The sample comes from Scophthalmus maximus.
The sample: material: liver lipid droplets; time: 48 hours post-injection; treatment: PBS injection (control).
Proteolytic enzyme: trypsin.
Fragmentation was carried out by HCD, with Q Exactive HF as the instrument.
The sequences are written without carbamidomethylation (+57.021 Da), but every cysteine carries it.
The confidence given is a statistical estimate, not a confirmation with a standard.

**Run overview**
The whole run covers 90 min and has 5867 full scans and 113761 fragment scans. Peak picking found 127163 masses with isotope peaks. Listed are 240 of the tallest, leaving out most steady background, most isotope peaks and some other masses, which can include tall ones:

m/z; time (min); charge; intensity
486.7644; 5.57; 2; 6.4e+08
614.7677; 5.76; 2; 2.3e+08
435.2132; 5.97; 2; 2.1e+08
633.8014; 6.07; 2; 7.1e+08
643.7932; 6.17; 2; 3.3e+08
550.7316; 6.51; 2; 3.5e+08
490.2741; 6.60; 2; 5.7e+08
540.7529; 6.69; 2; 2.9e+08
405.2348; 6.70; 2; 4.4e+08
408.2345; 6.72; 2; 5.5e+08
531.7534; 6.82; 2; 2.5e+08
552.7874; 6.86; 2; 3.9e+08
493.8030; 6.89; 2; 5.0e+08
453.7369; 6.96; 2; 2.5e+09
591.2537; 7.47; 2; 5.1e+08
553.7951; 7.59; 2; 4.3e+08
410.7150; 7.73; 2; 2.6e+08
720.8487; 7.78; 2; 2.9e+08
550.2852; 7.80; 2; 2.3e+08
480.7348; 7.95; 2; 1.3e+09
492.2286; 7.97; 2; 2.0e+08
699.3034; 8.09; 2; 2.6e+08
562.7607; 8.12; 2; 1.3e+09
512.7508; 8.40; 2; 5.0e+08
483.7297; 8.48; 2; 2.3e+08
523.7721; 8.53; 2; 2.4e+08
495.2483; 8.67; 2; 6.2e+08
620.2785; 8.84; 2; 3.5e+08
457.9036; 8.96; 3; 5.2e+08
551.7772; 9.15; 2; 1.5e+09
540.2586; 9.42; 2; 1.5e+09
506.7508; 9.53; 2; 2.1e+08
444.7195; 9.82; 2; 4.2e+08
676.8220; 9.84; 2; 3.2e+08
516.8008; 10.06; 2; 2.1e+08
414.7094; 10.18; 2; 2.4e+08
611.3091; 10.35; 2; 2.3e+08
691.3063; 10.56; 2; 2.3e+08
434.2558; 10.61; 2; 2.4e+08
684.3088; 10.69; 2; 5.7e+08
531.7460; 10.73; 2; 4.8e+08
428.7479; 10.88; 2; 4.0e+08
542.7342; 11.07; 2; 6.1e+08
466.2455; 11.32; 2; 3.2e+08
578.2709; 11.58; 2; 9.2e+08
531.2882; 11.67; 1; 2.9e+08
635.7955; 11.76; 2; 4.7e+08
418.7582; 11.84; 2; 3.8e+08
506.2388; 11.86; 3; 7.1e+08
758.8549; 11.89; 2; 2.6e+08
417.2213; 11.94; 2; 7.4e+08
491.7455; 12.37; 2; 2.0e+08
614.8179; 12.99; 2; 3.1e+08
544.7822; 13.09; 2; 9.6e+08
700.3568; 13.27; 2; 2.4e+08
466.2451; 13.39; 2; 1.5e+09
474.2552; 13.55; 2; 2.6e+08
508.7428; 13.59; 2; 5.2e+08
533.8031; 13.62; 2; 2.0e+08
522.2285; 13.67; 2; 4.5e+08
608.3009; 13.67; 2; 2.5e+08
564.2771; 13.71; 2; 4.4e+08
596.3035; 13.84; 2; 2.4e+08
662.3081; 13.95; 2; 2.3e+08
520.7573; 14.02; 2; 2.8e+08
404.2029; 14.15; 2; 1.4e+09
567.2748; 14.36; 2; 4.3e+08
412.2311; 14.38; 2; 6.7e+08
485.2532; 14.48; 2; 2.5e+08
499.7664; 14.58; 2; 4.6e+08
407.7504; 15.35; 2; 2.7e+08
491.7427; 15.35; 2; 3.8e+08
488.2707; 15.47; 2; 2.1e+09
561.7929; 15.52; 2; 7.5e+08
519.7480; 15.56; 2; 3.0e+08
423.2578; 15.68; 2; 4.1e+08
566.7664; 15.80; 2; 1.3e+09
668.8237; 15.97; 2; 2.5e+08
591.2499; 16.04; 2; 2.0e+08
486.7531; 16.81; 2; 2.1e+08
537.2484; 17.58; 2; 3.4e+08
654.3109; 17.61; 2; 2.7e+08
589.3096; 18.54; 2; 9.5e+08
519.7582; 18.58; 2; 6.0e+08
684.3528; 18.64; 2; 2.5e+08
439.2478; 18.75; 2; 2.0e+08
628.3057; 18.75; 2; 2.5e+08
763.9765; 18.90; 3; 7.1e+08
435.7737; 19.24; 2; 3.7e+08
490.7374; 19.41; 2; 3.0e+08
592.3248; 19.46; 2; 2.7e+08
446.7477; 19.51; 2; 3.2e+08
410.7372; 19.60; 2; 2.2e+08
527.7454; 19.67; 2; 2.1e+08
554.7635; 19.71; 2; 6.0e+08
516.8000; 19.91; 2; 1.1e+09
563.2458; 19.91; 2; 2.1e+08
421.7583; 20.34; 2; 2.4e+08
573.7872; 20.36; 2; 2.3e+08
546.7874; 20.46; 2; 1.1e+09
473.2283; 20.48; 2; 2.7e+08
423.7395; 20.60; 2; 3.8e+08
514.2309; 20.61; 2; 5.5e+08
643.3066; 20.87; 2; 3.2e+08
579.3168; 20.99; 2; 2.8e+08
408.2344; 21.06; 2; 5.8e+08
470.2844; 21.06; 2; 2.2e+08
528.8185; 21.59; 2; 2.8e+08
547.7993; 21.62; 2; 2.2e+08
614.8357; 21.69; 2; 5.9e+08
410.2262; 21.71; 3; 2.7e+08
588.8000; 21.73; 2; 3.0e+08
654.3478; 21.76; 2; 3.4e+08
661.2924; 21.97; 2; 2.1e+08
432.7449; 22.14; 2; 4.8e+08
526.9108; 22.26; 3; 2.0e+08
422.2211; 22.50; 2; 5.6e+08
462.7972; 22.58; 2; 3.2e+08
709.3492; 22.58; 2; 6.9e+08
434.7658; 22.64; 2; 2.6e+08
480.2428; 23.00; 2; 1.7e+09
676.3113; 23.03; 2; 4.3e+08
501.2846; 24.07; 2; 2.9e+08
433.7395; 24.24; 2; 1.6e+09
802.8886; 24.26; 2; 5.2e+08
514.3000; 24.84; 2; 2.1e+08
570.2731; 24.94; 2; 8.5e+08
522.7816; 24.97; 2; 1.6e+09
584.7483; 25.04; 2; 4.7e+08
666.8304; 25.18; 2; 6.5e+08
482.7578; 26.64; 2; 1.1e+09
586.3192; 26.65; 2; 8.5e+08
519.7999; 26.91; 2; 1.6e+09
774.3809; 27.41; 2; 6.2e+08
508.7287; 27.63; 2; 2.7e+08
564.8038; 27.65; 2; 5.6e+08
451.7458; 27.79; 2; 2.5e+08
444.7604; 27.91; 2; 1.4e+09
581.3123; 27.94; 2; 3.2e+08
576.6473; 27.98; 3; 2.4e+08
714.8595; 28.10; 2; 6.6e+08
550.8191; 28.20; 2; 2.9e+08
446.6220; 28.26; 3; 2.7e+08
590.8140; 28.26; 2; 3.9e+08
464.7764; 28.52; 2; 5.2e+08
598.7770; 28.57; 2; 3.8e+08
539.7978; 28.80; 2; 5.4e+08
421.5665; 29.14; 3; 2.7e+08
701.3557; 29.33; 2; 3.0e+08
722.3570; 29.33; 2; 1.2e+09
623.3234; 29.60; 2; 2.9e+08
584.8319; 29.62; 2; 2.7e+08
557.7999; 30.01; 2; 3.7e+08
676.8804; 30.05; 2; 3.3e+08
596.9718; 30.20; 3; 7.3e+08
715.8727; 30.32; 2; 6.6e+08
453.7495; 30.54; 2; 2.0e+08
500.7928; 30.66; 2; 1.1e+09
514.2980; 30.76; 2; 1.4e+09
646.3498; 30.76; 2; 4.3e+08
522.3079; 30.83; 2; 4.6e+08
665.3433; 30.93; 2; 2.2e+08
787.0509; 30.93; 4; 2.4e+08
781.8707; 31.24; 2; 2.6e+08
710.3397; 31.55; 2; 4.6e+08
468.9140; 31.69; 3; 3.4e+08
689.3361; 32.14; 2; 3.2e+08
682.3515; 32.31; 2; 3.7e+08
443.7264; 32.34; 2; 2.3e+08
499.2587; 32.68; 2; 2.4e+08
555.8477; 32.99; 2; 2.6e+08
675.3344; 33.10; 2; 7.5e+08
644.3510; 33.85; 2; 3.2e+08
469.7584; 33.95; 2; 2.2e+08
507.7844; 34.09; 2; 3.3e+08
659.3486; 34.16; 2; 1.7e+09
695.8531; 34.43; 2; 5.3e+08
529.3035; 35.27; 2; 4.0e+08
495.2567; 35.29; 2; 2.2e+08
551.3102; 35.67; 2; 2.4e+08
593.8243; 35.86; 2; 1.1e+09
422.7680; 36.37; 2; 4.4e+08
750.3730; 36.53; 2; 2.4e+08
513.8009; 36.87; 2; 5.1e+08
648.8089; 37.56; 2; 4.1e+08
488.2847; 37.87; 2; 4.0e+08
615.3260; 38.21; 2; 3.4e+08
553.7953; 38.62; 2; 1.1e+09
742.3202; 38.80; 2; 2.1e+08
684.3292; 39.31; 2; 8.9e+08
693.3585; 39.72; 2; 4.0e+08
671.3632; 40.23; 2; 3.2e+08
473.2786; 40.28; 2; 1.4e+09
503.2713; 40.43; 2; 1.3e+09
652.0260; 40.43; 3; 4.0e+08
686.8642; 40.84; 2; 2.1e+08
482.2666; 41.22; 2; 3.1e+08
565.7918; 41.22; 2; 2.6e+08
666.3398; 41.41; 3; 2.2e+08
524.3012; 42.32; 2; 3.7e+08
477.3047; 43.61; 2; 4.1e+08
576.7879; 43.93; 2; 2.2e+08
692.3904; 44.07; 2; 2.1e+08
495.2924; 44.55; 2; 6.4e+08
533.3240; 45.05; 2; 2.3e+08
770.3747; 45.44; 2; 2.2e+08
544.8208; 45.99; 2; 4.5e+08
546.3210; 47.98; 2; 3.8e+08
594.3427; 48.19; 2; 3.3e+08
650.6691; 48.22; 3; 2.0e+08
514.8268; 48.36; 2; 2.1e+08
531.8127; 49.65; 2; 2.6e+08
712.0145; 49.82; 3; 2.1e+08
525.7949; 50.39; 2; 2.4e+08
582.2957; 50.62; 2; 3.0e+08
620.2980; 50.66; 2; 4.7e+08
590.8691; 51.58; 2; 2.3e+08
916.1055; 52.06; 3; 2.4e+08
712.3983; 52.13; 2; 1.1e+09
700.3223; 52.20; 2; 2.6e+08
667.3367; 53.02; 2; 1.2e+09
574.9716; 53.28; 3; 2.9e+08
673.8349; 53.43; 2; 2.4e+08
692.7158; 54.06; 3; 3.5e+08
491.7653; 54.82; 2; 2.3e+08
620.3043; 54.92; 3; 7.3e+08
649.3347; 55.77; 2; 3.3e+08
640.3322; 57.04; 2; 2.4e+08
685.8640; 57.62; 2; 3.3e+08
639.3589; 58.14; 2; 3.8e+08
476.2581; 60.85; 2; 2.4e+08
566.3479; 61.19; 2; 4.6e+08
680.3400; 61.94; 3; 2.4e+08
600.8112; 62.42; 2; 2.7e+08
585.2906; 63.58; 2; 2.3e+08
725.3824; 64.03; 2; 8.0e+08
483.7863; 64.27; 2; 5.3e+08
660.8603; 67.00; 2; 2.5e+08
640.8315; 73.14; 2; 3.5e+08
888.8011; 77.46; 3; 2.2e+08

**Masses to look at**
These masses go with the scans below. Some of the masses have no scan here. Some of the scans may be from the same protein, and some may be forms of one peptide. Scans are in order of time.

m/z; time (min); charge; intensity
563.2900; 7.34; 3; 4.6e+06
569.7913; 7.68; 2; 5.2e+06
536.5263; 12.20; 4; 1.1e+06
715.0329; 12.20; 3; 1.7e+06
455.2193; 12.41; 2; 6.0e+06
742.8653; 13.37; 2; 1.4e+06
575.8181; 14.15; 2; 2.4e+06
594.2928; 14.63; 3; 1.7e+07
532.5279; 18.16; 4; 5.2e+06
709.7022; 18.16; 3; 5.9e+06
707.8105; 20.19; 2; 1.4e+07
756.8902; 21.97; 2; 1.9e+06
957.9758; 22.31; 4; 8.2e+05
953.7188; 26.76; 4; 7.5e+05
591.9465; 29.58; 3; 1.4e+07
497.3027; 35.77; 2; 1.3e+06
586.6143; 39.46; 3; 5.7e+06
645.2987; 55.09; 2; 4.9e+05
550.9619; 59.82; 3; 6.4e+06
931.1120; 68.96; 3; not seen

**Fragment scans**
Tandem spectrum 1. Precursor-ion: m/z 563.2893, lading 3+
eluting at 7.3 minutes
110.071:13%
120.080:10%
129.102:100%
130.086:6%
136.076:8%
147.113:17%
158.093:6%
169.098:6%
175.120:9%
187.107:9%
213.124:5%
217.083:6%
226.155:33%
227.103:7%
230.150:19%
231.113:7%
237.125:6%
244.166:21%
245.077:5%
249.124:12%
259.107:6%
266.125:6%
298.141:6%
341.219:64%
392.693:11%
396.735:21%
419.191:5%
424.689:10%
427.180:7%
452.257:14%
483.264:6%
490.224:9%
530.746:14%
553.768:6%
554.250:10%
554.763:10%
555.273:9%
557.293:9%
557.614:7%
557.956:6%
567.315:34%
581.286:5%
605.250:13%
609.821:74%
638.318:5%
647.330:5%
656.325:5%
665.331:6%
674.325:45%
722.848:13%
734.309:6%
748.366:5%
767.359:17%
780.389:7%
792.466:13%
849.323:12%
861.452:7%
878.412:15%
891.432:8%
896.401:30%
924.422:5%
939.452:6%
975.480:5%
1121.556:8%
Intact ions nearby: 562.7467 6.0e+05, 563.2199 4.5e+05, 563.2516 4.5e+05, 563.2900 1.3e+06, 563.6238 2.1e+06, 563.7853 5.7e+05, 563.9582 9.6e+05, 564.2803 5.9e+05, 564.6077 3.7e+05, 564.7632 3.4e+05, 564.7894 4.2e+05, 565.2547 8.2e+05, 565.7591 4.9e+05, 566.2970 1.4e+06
Sequences that fit:
  [-17.0265]-QETKPAEEPKPEPPK [confident, 99%]
Source protein: Vesicle amine transport 1 (vat1, A0A6A4SKG7)
Assigned peaks: y1 at 147.113 | y2 at 244.166 | y3 at 341.219 | y5 at 567.315 | y7 at 792.466 | y7 2+ at 396.735 | y11 2+ at 609.821 | y13 3+ at 483.264 | b6 at 638.318 | b7 at 767.359 | b8 at 896.401 | b10 at 1121.556 | b12 2+ at 674.325 | b13 2+ at 722.848 | y1-H2O at 129.102 | y1-NH3 at 130.086 | y2-H2O at 226.155 | b4-NH3 2+ at 227.103 | precursor-H2O 3+ at 557.293 | precursor-NH3 3+ at 557.614 | int PA at 169.098 | int TK at 230.150 | int PAE at 298.141 | int PAEE at 427.180

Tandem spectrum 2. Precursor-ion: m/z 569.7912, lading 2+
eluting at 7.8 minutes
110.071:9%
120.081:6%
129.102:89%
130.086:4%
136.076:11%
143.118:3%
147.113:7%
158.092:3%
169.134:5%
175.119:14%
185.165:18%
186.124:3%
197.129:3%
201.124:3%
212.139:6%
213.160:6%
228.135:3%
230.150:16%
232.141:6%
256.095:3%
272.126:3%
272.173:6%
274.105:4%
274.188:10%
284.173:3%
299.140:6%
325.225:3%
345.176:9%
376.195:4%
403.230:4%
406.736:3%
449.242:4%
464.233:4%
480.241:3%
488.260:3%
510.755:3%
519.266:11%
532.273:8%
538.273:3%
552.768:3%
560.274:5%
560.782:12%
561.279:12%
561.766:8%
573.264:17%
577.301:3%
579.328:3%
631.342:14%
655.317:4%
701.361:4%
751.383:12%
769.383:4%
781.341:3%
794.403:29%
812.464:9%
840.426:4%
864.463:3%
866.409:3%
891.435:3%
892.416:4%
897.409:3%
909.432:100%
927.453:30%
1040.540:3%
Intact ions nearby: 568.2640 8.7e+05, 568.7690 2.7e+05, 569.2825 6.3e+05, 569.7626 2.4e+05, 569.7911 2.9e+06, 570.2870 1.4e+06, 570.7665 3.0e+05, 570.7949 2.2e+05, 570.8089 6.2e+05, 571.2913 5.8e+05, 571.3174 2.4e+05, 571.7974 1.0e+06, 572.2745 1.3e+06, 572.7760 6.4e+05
Sequences that fit:
  TKDYVEEVR [confident, 99%]
Source protein: Vesicle amine transport 1 (vat1, A0A6A4SKG7)
Assigned peaks: y1 at 175.119 | y2 at 274.188 | y3 at 403.230 | y4 at 532.273 | y5 at 631.342 | y6 at 794.403 | y7 at 909.432 | y8 2+ at 519.266 | b2 at 230.150 | b3 at 345.176 | y1-NH3 at 158.092 | y8-NH3 2+ at 510.755 | b2-H2O at 212.139 | precursor-H2O 2+ at 560.782 | precursor-NH3 2+ at 561.279 | imm Y at 136.076

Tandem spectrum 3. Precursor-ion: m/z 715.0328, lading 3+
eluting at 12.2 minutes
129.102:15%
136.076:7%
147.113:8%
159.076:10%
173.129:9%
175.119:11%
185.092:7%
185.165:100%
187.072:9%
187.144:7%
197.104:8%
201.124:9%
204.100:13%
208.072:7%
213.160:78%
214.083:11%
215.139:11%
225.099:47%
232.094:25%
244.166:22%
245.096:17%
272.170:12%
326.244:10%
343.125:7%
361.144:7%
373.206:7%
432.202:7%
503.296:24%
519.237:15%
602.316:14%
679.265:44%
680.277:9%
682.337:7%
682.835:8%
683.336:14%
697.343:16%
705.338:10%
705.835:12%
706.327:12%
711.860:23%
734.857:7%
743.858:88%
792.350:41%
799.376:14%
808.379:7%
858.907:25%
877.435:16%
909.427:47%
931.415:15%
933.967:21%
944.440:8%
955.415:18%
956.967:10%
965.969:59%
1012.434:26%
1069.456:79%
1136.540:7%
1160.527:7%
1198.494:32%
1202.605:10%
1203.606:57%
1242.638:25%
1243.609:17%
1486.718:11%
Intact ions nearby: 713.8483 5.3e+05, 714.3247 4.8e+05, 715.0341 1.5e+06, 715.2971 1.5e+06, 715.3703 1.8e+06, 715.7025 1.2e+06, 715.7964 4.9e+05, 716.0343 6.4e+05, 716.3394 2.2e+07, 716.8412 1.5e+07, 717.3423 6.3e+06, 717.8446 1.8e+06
Sequences that fit:
  VILTTEPM[+15.9949]PEEEKKEEPK [confident, 99%]
Source protein: Vesicle amine transport 1 (vat1, A0A6A4SKG7)
Assigned peaks: y1 at 147.113 | y2 at 244.166 | y3 at 373.206 | y12 at 1486.718 | y12 2+ at 743.858 | y13 2+ at 808.379 | y14 2+ at 858.907 | y15 2+ at 909.427 | y16 2+ at 965.969 | b2 at 213.160 | b3 at 326.244 | y1-H2O at 129.102 | y12-CH4SO 2+ at 711.860 | y12-H2O 2+ at 734.857 | y13-H2O 2+ at 799.376 | y16-CH4SO 2+ at 933.967 | y16-H2O 2+ at 956.967 | b15-NH3 2+ at 877.435 | a2 at 185.165

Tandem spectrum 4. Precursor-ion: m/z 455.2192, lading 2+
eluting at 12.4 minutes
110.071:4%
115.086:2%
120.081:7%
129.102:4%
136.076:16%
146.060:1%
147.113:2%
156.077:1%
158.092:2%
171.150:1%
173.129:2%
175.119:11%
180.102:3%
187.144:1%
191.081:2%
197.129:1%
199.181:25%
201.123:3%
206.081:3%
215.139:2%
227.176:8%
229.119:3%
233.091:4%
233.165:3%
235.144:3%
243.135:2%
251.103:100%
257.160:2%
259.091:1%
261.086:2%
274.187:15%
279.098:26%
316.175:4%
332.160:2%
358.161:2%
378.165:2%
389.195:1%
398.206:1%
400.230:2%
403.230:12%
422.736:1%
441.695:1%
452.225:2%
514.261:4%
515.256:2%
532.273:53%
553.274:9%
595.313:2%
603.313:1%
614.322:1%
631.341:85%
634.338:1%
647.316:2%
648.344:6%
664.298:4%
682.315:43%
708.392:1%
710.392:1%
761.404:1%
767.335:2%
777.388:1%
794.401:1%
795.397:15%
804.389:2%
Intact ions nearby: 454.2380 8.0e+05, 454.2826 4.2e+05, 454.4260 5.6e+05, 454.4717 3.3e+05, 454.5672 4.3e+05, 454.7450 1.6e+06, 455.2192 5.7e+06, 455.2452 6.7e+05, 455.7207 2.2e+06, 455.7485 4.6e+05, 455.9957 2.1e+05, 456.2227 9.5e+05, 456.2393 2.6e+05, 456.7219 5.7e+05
Relative to scan 2, the neutral mass is about 229.14 Da lighter. The peaks in common include scan 2's y1, y2, y3, y4, y5 and y6.
Sequences that fit:
  DYVEEVR [confident, 99%]
Source protein: Vesicle amine transport 1 (vat1, A0A6A4SKG7)
Assigned peaks: y1 at 175.119 | y2 at 274.187 | y3 at 403.230 | y4 at 532.273 | y5 at 631.341 | y5 2+ at 316.175 | y6 at 794.401 | b2 at 279.098 | b3 at 378.165 | y1-NH3 at 158.092 | y2-NH3 at 257.160 | y4-H2O at 514.261 | y6-NH3 2+ at 389.195 | b2-H2O at 261.086 | a2 at 251.103 | int VE-CO at 201.123 | int VE at 229.119 | int EE at 259.091 | int VEE at 358.161 | imm Y at 136.076

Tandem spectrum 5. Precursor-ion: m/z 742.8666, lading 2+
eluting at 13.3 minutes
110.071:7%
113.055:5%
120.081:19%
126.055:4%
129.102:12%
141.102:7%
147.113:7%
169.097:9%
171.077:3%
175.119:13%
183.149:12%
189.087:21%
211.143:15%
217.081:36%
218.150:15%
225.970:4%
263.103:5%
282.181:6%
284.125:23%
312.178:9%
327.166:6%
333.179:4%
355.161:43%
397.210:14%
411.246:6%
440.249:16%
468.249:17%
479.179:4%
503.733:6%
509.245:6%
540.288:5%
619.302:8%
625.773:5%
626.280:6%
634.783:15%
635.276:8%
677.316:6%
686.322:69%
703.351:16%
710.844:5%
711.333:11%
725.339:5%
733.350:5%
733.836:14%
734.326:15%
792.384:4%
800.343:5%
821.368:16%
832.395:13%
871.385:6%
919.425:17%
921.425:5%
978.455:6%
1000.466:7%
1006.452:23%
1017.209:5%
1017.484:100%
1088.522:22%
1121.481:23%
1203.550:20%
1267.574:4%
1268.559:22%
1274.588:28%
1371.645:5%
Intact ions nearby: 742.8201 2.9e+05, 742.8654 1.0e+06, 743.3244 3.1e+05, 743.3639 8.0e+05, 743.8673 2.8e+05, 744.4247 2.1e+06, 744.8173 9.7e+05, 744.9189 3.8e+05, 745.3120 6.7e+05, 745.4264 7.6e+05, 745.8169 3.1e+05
Sequences that fit:
  IPADAPVSDANTDAK [confident, 99%]
Source protein: Xin actin-binding repeat-containing protein 1-like (F2P81_019145, A0A6A4S765)
Assigned peaks: y1 at 147.113 | y2 at 218.150 | y3 at 333.179 | y6 at 619.302 | y7 at 734.326 | y8 at 821.368 | y10 at 1017.484 | y10 2+ at 509.245 | y11 at 1088.522 | y12 at 1203.550 | y13 at 1274.588 | y14 at 1371.645 | y14 2+ at 686.322 | b2 at 211.143 | b3 at 282.181 | b4 at 397.210 | b5 at 468.249 | b13 at 1267.574 | y1-H2O at 129.102 | y10-NH3 at 1000.466 | y14-H2O 2+ at 677.316 | a2 at 183.149 | a5 at 440.249 | int PA-CO at 141.102 | int PA at 169.097 | int PAD at 284.125 | int PADA at 355.161
Apparently also in the isolation window: SEFDSSEYEVHR (2+, m/z 742.82): y1 at 175.119 | b2 at 217.081 | y2 at 312.178 | y3 at 411.246 | b4 at 479.179 | y4 at 540.288 | y5 at 703.351 | y6 at 832.395 | y7 at 919.425 | y8 at 1006.452 | y9 at 1121.481 | y10 at 1268.559

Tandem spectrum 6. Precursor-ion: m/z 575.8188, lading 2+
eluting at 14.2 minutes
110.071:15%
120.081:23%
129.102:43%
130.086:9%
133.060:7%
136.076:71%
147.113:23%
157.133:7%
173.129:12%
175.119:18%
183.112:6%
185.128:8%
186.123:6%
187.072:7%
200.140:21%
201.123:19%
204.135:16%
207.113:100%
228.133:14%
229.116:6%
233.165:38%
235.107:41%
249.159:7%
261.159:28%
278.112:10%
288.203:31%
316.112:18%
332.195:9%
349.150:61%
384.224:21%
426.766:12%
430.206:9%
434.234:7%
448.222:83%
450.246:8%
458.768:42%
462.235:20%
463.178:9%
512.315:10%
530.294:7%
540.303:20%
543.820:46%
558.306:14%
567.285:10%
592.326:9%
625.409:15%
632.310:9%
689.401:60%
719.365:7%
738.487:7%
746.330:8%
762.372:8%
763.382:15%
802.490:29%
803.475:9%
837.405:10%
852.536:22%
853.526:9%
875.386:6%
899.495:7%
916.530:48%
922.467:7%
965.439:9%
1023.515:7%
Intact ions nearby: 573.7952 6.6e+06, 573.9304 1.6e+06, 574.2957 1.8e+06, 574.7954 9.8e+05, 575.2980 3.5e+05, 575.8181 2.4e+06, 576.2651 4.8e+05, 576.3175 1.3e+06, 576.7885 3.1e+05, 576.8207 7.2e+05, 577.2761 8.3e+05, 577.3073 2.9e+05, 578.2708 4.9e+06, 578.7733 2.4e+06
Sequences that fit:
  AYNLLKPM[+15.9949]GK [confident, 99%]
Source protein: Vesicle amine transport 1 (vat1, A0A6A4SKG7)
Assigned peaks: y1 at 147.113 | y2 at 204.135 | y4 at 448.222 | y6 at 689.401 | y7 at 802.490 | y8 at 916.530 | y8 2+ at 458.768 | y9 2+ at 540.303 | b2 at 235.107 | b3 at 349.150 | b4 at 462.235 | y1-H2O at 129.102 | y1-NH3 at 130.086 | y2-H2O at 186.123 | y4-CH4SO at 384.224 | y7-CH4SO at 738.487 | y8-NH3 at 899.495 | y8-CH4SO 2+ at 426.766 | a2 at 207.113 | precursor-CH4SO 2+ at 543.820 | int NL-CO at 200.140 | int NL at 228.133 | int YN at 278.112 | imm Y at 136.076

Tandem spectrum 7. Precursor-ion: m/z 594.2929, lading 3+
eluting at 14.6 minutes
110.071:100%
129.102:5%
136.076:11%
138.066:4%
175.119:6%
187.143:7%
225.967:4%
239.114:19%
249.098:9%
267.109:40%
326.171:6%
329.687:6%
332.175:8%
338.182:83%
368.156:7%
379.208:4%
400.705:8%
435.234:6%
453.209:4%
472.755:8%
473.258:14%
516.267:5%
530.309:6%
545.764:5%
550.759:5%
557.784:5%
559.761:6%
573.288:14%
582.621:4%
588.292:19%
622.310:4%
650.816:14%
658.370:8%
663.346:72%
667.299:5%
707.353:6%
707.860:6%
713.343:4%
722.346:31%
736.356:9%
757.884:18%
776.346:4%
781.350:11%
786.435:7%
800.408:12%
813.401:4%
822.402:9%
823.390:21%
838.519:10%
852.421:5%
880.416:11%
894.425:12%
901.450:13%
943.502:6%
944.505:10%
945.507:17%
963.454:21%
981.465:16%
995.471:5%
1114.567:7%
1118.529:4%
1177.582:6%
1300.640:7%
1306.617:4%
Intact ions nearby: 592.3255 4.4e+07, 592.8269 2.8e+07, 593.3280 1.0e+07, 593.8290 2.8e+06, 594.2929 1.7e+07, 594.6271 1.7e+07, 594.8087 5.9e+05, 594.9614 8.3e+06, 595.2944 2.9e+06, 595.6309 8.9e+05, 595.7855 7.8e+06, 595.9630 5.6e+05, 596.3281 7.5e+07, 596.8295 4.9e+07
Sequences that fit:
  HETIGEGGVTHPIDYR [confident, 99%]
Source protein: Vesicle amine transport 1 (vat1, A0A6A4SKG7)
Assigned peaks: y1 at 175.119 | y2 at 338.182 | y3 at 453.209 | y5 at 663.346 | y5 2+ at 332.175 | y6 at 800.408 | y6 2+ at 400.705 | y7 at 901.450 | y10 at 1114.567 | y10 2+ at 557.784 | y11 2+ at 622.310 | y12 at 1300.640 | y12 2+ at 650.816 | y13 2+ at 707.353 | y14 2+ at 757.884 | y15 2+ at 822.402 | b2 at 267.109 | b3 at 368.156 | b6 at 667.299 | b8 at 781.350 | b9 at 880.416 | b10 at 981.465 | b11 at 1118.529 | b11 2+ at 559.761 | b14 2+ at 722.346 | y15-H2O 2+ at 813.401 | b2-H2O at 249.098 | b10-H2O at 963.454 | b11-H2O 2+ at 550.759 | b14-H2O 2+ at 713.343 | a2 at 239.114 | a9 at 852.421 | precursor-H2O 3+ at 588.292 | int PID at 326.171 | int VTHP at 435.234 | imm H at 110.071 | imm Y at 136.076 | y13 2+ isotope at 707.860
Apparently also in the isolation window: RPIYQQTASYGHFGR (3+, m/z 594.30): y3 at 379.208 | y4 at 516.267 | b4 at 530.309 | y5 at 573.288 | b5 at 658.370 | y6 at 736.356 | y7 at 823.390 | y8 at 894.425 | y9 at 995.471

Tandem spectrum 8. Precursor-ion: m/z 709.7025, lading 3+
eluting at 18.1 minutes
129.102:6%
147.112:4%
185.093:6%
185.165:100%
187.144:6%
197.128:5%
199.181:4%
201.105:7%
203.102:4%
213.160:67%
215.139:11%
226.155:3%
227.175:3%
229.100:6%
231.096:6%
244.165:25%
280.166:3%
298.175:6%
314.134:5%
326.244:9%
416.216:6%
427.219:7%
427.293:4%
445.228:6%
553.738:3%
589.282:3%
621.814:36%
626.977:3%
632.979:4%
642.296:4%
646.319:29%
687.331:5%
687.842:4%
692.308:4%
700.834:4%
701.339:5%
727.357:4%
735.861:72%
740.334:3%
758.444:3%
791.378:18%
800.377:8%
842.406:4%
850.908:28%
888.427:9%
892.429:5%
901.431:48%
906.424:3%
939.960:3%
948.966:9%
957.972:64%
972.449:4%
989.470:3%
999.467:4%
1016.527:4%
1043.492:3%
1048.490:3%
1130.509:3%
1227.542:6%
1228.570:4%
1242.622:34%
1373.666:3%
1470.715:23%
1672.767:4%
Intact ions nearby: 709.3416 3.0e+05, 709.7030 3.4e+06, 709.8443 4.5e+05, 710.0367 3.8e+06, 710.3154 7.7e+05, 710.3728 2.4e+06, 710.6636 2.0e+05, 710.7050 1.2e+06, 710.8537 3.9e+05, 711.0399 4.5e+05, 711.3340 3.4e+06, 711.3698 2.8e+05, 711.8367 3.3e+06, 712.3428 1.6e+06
Compared with scan 3, the neutral mass is about 15.99 Da lighter. The peaks in common include scan 3's b2, b3, y1 and y2. Shifted by that mass, divided by the ion's charge: that scan's y12 to 1470.715, y12 2+ to 735.861, y13 2+ to 800.377, y14 2+ to 850.908, y15 2+ to 901.431.
Sequences that fit:
  VILTTEPMPEEEKKEEPK [confident, 99%]
Source protein: Vesicle amine transport 1 (vat1, A0A6A4SKG7)
Assigned peaks: y1 at 147.112 | y2 at 244.165 | y6 at 758.444 | y8 at 1016.527 | y10 at 1242.622 | y10 2+ at 621.814 | y11 at 1373.666 | y11 2+ at 687.331 | y12 at 1470.715 | y12 2+ at 735.861 | y13 2+ at 800.377 | y14 2+ at 850.908 | y15 2+ at 901.431 | y16 2+ at 957.972 | b2 at 213.160 | b3 at 326.244 | b4 at 427.293 | y1-H2O at 129.102 | y2-H2O at 226.155 | y13-H2O 2+ at 791.378 | y15-H2O 2+ at 892.429 | y16-H2O 2+ at 948.966 | a2 at 185.165 | int TT-H2O at 185.093 | int LT-CO at 187.144 | int LT-H2O at 197.128 | int IL-CO at 199.181 | int PM-CO at 201.105 | int TT at 203.102 | int LT at 215.139 | int IL at 227.175 | int PM at 229.100 | int TE at 231.096 | int LTTE at 445.228

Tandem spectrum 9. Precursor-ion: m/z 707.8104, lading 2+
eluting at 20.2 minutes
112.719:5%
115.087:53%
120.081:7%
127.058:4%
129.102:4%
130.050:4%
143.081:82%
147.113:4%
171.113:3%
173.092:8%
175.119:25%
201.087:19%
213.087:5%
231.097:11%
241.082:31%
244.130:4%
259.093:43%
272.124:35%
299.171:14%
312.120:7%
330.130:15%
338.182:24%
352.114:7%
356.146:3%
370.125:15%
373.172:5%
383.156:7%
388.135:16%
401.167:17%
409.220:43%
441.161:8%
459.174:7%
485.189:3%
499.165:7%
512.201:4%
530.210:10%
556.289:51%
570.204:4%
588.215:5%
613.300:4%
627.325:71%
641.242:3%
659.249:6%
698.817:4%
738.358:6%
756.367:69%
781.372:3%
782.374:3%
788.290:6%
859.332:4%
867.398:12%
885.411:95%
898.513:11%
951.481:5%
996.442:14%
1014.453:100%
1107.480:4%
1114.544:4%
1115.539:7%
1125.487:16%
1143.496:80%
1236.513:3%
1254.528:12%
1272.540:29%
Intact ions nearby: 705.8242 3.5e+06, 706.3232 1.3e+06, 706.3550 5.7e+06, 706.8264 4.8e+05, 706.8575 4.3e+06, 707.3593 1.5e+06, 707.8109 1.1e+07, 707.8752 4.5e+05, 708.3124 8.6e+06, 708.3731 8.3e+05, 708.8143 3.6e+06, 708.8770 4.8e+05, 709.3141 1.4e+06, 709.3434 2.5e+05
Sequences that fit:
  AAEEEEEAFAYR [confident, 99%]
Source protein: Vesicle amine transport 1 (vat1, A0A6A4SKG7)
Assigned peaks: y1 at 175.119 | y2 at 338.182 | y3 at 409.220 | y4 at 556.289 | y5 at 627.325 | y6 at 756.367 | y7 at 885.411 | y8 at 1014.453 | y9 at 1143.496 | y10 at 1272.540 | b2 at 143.081 | b3 at 272.124 | b4 at 401.167 | b5 at 530.210 | b6 at 659.249 | b7 at 788.290 | b8 at 859.332 | y6-H2O at 738.358 | y7-H2O at 867.398 | y8-H2O at 996.442 | y9-H2O at 1125.487 | y10-H2O at 1254.528 | b4-H2O at 383.156 | b5-H2O at 512.201 | b6-H2O at 641.242 | a2 at 115.087 | a3 at 244.130 | a4 at 373.172 | int AE-CO at 173.092 | int AE at 201.087 | int EE-CO at 231.097 | int EE-H2O at 241.082 | int EE at 259.093 | int AEE-H2O at 312.120 | int AEE at 330.130 | int EEE-H2O at 370.125 | int EEE at 388.135 | int AEEE at 459.174 | imm F at 120.081

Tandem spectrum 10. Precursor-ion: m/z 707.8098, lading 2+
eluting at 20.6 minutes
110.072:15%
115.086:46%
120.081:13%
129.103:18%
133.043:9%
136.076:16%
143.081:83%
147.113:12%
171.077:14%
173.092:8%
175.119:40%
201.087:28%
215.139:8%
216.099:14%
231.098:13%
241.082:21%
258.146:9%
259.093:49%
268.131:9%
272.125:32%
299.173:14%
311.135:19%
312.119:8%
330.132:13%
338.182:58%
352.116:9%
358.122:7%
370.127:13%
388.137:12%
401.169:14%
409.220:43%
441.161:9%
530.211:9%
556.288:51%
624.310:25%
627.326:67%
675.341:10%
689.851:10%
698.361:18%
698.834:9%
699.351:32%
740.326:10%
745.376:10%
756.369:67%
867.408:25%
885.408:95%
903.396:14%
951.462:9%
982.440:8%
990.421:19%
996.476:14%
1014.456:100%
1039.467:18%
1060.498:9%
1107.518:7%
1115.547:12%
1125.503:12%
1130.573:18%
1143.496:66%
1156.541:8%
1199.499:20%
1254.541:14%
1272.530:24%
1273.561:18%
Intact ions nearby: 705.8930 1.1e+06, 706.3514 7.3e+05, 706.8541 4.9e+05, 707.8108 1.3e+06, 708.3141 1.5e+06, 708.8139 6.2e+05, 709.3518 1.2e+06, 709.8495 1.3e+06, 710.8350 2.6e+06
The same precursor as scan 9 and at about the same time. Recurring here: that scan's y3, y4, y5, y6, y7, y8, y9 and y10.
Sequences that fit:
  AAEEEEEAFAYR [confident, 99%]
Source protein: Vesicle amine transport 1 (vat1, A0A6A4SKG7)
Assigned peaks: y1 at 175.119 | y2 at 338.182 | y3 at 409.220 | y4 at 556.288 | y5 at 627.326 | y6 at 756.369 | y7 at 885.408 | y8 at 1014.456 | y9 at 1143.496 | y10 at 1272.530 | b2 at 143.081 | b3 at 272.125 | b4 at 401.169 | b5 at 530.211 | y7-H2O at 867.408 | y10-H2O at 1254.541 | a2 at 115.086 | int AE-CO at 173.092 | int AE at 201.087 | int EE-CO at 231.098 | int EE-H2O at 241.082 | int EE at 259.093 | int AEE-H2O at 312.119 | int AEE at 330.132 | int EEE-H2O at 370.127 | int EEE at 388.137 | imm F at 120.081 | imm Y at 136.076

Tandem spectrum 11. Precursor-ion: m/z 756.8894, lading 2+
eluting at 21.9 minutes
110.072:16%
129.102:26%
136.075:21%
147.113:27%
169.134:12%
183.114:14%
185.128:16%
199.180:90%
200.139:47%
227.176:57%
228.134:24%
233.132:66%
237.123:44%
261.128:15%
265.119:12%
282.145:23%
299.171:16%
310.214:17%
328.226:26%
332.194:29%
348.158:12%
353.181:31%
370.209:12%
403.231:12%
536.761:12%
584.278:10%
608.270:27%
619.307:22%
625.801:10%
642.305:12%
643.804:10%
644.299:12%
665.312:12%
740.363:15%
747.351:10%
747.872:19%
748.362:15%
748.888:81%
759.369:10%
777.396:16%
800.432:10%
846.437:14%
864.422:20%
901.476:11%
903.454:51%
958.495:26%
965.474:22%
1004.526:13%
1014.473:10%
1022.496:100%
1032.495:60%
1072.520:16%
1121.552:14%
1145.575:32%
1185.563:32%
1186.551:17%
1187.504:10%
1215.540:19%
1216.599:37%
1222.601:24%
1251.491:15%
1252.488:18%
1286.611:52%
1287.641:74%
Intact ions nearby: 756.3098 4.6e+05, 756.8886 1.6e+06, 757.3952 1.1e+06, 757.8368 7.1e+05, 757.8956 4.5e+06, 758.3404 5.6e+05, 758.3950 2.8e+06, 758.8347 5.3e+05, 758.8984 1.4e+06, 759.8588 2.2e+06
Sequences that fit:
  LITYGTSNM[+15.9949]LAGQK [confident, 99%]
Source protein: Vesicle amine transport 1 (vat1, A0A6A4SKG7)
Assigned peaks: y1 at 147.113 | y3 at 332.194 | y4 at 403.231 | y7 at 777.396 | y8 at 864.422 | y9 at 965.474 | y10 at 1022.496 | y11 at 1185.563 | y12 at 1286.611 | y12 2+ at 643.804 | b2 at 227.176 | b3 at 328.226 | y1-H2O at 129.102 | y8-CH4SO at 800.432 | y9-CH4SO at 901.476 | y10-CH4SO at 958.495 | y11-H2O 2+ at 584.278 | b3-H2O at 310.214 | a2 at 199.180 | int LAGQ at 370.209 | imm Y at 136.075 | y12 2+ isotope at 644.299

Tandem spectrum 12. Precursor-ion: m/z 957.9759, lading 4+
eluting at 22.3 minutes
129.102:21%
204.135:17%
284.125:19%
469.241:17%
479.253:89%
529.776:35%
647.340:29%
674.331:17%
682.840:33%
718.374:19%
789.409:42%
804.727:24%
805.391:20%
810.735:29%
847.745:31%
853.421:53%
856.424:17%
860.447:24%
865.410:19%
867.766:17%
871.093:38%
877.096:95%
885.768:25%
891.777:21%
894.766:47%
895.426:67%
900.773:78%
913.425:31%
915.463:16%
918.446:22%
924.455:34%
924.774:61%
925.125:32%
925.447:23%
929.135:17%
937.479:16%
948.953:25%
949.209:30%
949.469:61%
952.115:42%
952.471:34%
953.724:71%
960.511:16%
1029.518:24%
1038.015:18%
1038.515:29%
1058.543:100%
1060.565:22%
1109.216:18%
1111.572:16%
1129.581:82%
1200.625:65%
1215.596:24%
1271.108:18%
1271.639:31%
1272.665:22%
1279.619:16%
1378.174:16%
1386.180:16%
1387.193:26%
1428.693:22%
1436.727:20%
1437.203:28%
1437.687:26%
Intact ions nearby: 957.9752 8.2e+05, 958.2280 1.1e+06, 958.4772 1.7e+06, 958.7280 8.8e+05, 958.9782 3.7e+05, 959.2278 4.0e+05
Sequences that fit:
  QETKPAEEPKPEPPKTESAPDAAEAAATPAAAAATAEGK [fairly confident, 90%]
Source protein: Vesicle amine transport 1 (vat1, A0A6A4SKG7)
Assigned peaks: y2 at 204.135 | y7 at 647.340 | y8 at 718.374 | y9 at 789.409 | y10 at 860.447 | y11 2+ at 479.253 | y12 at 1058.543 | y12 2+ at 529.776 | y13 at 1129.581 | y14 at 1200.625 | y15 at 1271.639 | y28 3+ at 865.410 | b8 at 913.425 | b12 2+ at 682.840 | b19 2+ at 1038.015 | b24 2+ at 1279.619 | b24 3+ at 853.421 | b25 3+ at 877.096 | b26 3+ at 900.773 | b27 2+ at 1386.180 | b27 3+ at 924.455 | y1-H2O at 129.102 | y13-H2O at 1111.572 | b4-H2O at 469.241 | b8-H2O at 895.426 | b12-NH3 2+ at 674.331 | b19-NH3 2+ at 1029.518 | b24-NH3 2+ at 1271.108 | precursor-NH3 4+ at 953.724 | int APD at 284.125 | b19 2+ isotope at 1038.515

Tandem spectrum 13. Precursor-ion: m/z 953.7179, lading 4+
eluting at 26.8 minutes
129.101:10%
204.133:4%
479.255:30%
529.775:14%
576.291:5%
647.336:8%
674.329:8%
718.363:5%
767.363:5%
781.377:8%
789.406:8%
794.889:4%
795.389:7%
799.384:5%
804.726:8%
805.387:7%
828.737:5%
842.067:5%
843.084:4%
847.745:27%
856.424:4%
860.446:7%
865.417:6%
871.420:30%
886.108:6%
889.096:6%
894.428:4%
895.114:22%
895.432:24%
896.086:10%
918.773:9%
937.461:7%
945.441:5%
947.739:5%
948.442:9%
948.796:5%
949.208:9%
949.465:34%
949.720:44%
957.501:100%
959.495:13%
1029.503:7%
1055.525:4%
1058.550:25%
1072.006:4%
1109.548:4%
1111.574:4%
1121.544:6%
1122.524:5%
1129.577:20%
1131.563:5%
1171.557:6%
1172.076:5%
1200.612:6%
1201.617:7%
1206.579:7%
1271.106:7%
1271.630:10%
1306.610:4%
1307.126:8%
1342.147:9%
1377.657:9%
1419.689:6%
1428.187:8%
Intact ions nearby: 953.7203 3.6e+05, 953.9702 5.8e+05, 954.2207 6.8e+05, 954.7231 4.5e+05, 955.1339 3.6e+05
Relative to scan 12, this peptide measures about 17.03 Da lighter. Shared peaks include that scan's y9, y10, y11 2+, y12, y12 2+, y13, y14 and y28 3+. Moved by the same mass, divided by the ion's charge: that scan's b12 2+ to 674.329, b19 2+ to 1029.503, b24 2+ to 1271.106, b24 3+ to 847.745, b25 3+ to 871.420.
Sequences that fit:
  [-17.0265]-QETKPAEEPKPEPPKTESAPDAAEAAATPAAAAATAEGK [fairly confident, 90%]
Source protein: Vesicle amine transport 1 (vat1, A0A6A4SKG7)
Assigned peaks: y2 at 204.133 | y6 at 576.291 | y7 at 647.336 | y8 at 718.363 | y9 at 789.406 | y10 at 860.446 | y11 at 957.501 | y11 2+ at 479.255 | y12 at 1058.550 | y12 2+ at 529.775 | y13 at 1129.577 | y14 at 1200.612 | y24 2+ at 1072.006 | y28 3+ at 865.417 | b7 at 767.363 | b10 at 1121.544 | b12 2+ at 674.329 | b19 2+ at 1029.503 | b23 2+ at 1206.579 | b23 3+ at 804.726 | b24 2+ at 1271.106 | b24 3+ at 847.745 | b25 2+ at 1306.610 | b25 3+ at 871.420 | b26 2+ at 1342.147 | b26 3+ at 895.114 | b27 2+ at 1377.657 | b27 3+ at 918.773 | b28 2+ at 1428.187 | y1-H2O at 129.101 | y13-H2O at 1111.574 | y22-NH3 2+ at 948.442 | b28-NH3 2+ at 1419.689 | precursor-H2O 4+ at 949.208 | precursor-NH3 4+ at 949.465 | precursor-NH3 4+ isotope at 949.720 | y14 isotope at 1201.617

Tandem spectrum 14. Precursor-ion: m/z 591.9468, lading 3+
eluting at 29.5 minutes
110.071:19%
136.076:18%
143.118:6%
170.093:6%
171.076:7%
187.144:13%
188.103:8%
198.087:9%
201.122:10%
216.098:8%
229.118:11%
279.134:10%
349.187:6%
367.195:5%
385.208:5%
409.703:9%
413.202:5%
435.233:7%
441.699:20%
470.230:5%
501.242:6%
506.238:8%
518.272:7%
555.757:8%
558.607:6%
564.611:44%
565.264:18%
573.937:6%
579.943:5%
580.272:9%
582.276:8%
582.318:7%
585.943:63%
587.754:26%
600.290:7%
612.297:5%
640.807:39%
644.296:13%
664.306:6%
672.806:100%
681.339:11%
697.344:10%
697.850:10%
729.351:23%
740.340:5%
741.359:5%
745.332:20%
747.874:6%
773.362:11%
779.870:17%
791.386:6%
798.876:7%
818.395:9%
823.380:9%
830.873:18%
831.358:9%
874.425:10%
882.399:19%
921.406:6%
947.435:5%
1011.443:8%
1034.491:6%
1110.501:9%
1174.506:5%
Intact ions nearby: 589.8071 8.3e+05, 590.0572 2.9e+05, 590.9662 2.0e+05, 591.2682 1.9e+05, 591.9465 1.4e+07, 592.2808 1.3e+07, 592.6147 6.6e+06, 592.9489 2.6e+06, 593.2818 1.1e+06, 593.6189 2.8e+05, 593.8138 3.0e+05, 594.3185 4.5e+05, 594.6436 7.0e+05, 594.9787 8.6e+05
Sequences that fit:
  IDSTWHLEQVGDAM[+15.9949]R [fairly confident, 90%]
Source protein: Vesicle amine transport 1 (vat1, A0A6A4SKG7)
Assigned peaks: y6 at 664.306 | y8 at 921.406 | y9 at 1034.491 | y13 2+ at 773.362 | y14 2+ at 830.873 | b2 at 229.118 | b6 at 740.340 | b9 at 1110.501 | b9 2+ at 555.757 | y5-CH4SO at 501.242 | y13-CH4SO 2+ at 741.359 | y14-CH4SO 2+ at 798.876 | a2 at 201.122 | precursor-H2O 3+ at 585.943 | imm H at 110.071

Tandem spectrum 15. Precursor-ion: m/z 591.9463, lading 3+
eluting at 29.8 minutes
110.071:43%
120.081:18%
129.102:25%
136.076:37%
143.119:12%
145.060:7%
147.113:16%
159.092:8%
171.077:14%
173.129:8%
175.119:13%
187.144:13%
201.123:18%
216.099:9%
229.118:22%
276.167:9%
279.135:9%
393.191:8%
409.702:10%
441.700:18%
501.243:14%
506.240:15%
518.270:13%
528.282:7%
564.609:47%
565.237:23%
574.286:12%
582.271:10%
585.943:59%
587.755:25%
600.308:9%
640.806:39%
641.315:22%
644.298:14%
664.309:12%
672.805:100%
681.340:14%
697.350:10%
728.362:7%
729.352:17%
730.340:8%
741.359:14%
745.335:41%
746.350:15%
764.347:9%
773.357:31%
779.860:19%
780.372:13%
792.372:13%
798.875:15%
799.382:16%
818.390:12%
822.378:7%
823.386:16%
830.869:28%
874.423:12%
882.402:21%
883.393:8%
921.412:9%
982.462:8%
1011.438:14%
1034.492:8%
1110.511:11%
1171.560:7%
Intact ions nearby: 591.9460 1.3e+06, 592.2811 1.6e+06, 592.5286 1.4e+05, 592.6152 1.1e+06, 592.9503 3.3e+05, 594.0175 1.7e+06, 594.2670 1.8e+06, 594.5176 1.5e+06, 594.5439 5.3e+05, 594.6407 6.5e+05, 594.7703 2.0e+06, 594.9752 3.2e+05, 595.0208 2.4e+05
Same precursor as scan 14 and at about the same time. Shared peaks include that scan's b2, b9, y6, y8, y9, y13 2+ and y14 2+.
Sequences that fit:
  IDSTWHLEQVGDAM[+15.9949]R [confident, 99%]
Source protein: Vesicle amine transport 1 (vat1, A0A6A4SKG7)
Assigned peaks: y1 at 175.119 | y3 at 393.191 | y5 at 565.237 | y6 at 664.309 | y7 at 792.372 | y8 at 921.412 | y9 at 1034.492 | y10 at 1171.560 | y13 2+ at 773.357 | y14 2+ at 830.869 | b2 at 229.118 | b8 at 982.462 | b9 at 1110.511 | y5-CH4SO at 501.243 | y6-CH4SO at 600.308 | y13-CH4SO 2+ at 741.359 | y13-H2O 2+ at 764.347 | y14-CH4SO 2+ at 798.875 | a2 at 201.123 | precursor-H2O 3+ at 585.943 | imm H at 110.071 | imm W at 159.092 | y14-CH4SO 2+ isotope at 799.382

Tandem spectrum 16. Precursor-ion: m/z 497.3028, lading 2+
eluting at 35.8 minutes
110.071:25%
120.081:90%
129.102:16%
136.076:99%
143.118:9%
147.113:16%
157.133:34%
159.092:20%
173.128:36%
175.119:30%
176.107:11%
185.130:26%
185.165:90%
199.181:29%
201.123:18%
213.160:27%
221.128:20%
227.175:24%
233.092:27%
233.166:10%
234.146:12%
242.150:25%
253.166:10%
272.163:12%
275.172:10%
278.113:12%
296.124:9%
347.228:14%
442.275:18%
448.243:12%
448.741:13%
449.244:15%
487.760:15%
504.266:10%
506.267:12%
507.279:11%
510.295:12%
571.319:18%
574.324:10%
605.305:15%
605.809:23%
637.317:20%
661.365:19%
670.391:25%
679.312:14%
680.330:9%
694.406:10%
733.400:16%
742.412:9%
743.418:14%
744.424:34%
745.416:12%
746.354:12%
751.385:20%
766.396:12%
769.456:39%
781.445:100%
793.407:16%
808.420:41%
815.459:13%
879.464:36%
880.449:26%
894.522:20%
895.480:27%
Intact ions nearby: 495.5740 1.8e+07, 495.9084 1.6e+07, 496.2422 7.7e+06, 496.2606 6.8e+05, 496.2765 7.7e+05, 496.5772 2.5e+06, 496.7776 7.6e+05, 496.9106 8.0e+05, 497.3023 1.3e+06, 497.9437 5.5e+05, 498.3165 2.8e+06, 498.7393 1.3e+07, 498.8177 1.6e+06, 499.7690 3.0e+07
Sequences that fit:
  VLSALYLSK [confident, 99%]
Source protein: Xin actin-binding repeat-containing protein 1-like (F2P81_019145, A0A6A4S765)
Assigned peaks: y1 at 147.113 | y2 at 234.146 | y3 at 347.228 | y4 at 510.295 | y6 at 694.406 | y7 at 781.445 | y8 at 894.522 | b2 at 213.160 | y1-H2O at 129.102 | a2 at 185.165 | int LSA at 272.163 | imm Y at 136.076

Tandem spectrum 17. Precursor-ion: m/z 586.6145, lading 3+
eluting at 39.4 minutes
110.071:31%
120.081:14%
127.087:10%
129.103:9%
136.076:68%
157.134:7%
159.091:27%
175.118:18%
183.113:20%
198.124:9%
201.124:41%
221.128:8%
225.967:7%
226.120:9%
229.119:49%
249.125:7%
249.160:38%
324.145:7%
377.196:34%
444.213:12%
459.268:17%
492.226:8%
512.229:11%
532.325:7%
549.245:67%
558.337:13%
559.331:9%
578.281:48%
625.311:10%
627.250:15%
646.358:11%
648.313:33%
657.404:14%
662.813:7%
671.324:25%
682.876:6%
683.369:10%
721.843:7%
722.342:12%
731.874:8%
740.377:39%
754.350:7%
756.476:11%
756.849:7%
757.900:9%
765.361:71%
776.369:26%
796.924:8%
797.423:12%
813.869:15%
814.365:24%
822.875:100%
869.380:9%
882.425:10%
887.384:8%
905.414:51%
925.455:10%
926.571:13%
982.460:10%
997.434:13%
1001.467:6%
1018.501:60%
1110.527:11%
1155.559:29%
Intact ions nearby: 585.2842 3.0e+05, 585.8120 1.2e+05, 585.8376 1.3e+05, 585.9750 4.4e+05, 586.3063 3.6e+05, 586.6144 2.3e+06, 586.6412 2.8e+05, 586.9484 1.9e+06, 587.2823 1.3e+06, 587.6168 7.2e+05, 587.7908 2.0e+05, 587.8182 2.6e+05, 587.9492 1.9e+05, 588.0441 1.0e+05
Compared with scan 15, the neutral mass is about 16.00 Da lighter. The peaks in common include that scan's b2, b8, b9 and y1. Moved by the same mass: that scan's y3 to 377.196, y5 to 549.245, y6 to 648.313, y7 to 776.369, y8 to 905.414.
Sequences that fit:
  IDSTWHLEQVGDAMR [confident, 99%]
Source protein: Vesicle amine transport 1 (vat1, A0A6A4SKG7)
Assigned peaks: y1 at 175.118 | y3 at 377.196 | y4 at 492.226 | y5 at 549.245 | y6 at 648.313 | y7 at 776.369 | y8 at 905.414 | y9 at 1018.501 | y10 at 1155.559 | y10 2+ at 578.281 | y11 2+ at 671.324 | y12 2+ at 721.843 | y13 2+ at 765.361 | y14 2+ at 822.875 | b2 at 229.119 | b8 at 982.460 | b9 at 1110.527 | y9-NH3 at 1001.467 | y11-NH3 2+ at 662.813 | y13-NH3 2+ at 756.849 | y14-H2O 2+ at 813.869 | y14-NH3 2+ at 814.365 | a2 at 201.124 | int WH at 324.145 | imm H at 110.071 | imm W at 159.091 | y12 2+ isotope at 722.342

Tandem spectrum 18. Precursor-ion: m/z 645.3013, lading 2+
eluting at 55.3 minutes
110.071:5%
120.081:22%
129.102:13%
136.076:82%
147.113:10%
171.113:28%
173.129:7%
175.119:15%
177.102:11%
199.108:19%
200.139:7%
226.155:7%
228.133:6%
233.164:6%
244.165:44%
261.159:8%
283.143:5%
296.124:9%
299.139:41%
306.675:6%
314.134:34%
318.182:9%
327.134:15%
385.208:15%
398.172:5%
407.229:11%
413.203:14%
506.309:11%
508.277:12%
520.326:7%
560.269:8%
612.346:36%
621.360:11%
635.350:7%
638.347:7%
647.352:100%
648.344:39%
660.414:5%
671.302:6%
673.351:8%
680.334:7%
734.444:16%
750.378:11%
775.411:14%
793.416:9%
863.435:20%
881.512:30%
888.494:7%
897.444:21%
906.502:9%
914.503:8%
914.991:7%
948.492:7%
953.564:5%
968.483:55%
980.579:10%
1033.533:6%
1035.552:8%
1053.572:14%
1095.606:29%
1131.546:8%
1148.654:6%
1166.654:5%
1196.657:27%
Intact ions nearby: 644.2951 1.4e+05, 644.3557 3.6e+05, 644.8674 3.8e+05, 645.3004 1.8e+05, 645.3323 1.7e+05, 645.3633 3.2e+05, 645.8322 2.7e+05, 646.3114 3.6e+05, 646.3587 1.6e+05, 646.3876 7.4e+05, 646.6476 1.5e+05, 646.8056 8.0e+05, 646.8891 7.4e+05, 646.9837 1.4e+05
Sequences that fit: no confident match

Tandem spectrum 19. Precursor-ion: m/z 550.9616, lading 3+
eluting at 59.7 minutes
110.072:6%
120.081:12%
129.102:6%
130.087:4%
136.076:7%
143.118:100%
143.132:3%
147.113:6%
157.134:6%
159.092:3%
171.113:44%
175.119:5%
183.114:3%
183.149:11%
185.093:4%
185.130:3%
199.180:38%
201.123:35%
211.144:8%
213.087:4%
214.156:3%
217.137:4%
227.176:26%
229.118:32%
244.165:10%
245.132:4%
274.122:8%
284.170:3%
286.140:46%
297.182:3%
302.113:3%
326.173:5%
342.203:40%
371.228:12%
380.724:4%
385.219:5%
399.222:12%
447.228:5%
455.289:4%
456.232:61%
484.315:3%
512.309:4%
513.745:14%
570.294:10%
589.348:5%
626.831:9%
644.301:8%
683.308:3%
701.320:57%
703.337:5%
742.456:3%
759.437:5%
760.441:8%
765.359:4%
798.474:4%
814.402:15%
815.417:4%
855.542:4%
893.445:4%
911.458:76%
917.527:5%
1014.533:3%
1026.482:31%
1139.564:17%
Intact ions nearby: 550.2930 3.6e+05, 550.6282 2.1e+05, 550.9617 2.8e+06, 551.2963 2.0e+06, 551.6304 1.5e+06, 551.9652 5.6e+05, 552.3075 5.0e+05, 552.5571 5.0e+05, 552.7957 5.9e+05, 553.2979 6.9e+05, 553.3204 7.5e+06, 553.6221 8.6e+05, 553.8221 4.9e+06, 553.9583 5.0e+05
Sequences that fit:
  GLDIILDPLGGSDTHK [confident, 99%]
Source protein: Vesicle amine transport 1 (vat1, A0A6A4SKG7)
Assigned peaks: y1 at 147.113 | y2 at 284.170 | y3 at 385.219 | y6 at 644.301 | y7 at 701.320 | y8 at 814.402 | y9 at 911.458 | y9 2+ at 456.232 | y10 at 1026.482 | y10 2+ at 513.745 | y11 at 1139.564 | y11 2+ at 570.294 | y12 2+ at 626.831 | b2 at 171.113 | b3 at 286.140 | b4 at 399.222 | b5 at 512.309 | y1-H2O at 129.102 | y1-NH3 at 130.087 | y7-H2O at 683.308 | y9-H2O at 893.445 | y9-H2O 2+ at 447.228 | a2 at 143.118 | a4 at 371.228 | a5 at 484.315 | int PL-CO at 183.149 | int DP-CO at 185.093 | int II-CO at 199.180 | int LD-CO at 201.123 | int PL at 211.144 | int DP at 213.087 | int II at 227.176 | int LD at 229.118 | int LDP at 326.173 | int LDI at 342.203 | int LDII at 455.289 | imm H at 110.072

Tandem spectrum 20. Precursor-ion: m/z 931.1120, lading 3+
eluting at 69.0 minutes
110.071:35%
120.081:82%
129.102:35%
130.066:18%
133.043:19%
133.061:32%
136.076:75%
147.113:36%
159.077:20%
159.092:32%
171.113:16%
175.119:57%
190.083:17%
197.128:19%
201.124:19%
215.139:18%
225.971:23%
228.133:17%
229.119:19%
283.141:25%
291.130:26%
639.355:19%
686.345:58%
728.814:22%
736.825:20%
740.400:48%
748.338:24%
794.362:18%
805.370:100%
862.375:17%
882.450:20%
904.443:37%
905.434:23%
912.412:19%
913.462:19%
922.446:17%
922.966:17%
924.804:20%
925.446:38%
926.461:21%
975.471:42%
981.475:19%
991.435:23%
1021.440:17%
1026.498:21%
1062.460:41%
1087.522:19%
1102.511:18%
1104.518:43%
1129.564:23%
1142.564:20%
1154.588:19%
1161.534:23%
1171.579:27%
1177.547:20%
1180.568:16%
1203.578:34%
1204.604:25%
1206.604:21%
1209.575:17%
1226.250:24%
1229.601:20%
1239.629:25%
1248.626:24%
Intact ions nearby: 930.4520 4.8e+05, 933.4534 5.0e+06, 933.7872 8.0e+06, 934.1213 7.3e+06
Sequences that fit:
  LPSPPFTPGM[+15.9949]ECSGLVEAVGEEVTDR at M+1 [tentative, 55%]
  LPSPPFTP[+15.9949]GMECSGLVEAVGEEVTDR at M+1 [doubtful, 35%]
Source protein: Vesicle amine transport 1 (vat1, A0A6A4SKG7)
Assigned peaks (best match): y1 at 175.119 | y6 at 748.338 | y7 at 805.370 | y8 at 904.443 | y9 at 975.471 | y10 at 1104.518 | y11 at 1203.578 | b6 at 639.355 | b7 at 740.400 | int AVG at 228.133 | imm F at 120.081 | imm C(cam) at 133.043

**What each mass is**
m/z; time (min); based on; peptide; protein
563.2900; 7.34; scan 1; [-17.0265]-QETKPAEEPKPEPPK; vat1
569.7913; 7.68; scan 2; TKDYVEEVR; vat1
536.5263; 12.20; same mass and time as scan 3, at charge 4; VILTTEPM[+15.9949]PEEEKKEEPK; vat1
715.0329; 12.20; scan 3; VILTTEPM[+15.9949]PEEEKKEEPK; vat1
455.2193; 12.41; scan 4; DYVEEVR; vat1
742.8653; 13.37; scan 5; IPADAPVSDANTDAK; Xin actin-binding repeat-containing protein 1-like (A0A6A4S765)
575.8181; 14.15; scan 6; AYNLLKPM[+15.9949]GK; vat1
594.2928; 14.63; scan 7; HETIGEGGVTHPIDYR; vat1
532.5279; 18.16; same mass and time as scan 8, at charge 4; VILTTEPMPEEEKKEEPK; vat1
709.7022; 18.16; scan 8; VILTTEPMPEEEKKEEPK; vat1
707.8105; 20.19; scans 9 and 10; AAEEEEEAFAYR; vat1
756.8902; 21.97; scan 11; LITYGTSNM[+15.9949]LAGQK; vat1
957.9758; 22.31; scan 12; QETKPAEEPKPEPPKTESAPDAAEAAATPAAAAATAEGK; vat1
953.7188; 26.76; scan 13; [-17.0265]-QETKPAEEPKPEPPKTESAPDAAEAAATPAAAAATAEGK; vat1
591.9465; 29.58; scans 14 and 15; IDSTWHLEQVGDAM[+15.9949]R; vat1
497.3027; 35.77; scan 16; VLSALYLSK; Xin actin-binding repeat-containing protein 1-like (A0A6A4S765)
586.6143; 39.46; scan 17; IDSTWHLEQVGDAMR; vat1
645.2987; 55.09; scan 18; unassigned; -
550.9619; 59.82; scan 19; GLDIILDPLGGSDTHK; vat1
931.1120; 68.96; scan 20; LPSPPFTPGM[+15.9949]ECSGLVEAVGEEVTDR at M+1 (site uncertain); vat1

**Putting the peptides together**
- Scans 1, 2, 3, 4, 6, 7, 8, 9, 10, 11, 12, 13, 14, 15, 17, 19 and 20: 12 peptides of Vesicle amine transport 1 (vat1, A0A6A4SKG7). These scans cover residues 18-68, 121-146, 244-268, 274-313, 376-390 and 401-418 of its 474 residues.
- Scans 5 and 16: 2 peptides of Xin actin-binding repeat-containing protein 1-like (F2P81_019145, A0A6A4S765). These scans cover residues 206-220 and 281-289 of its 1937 residues.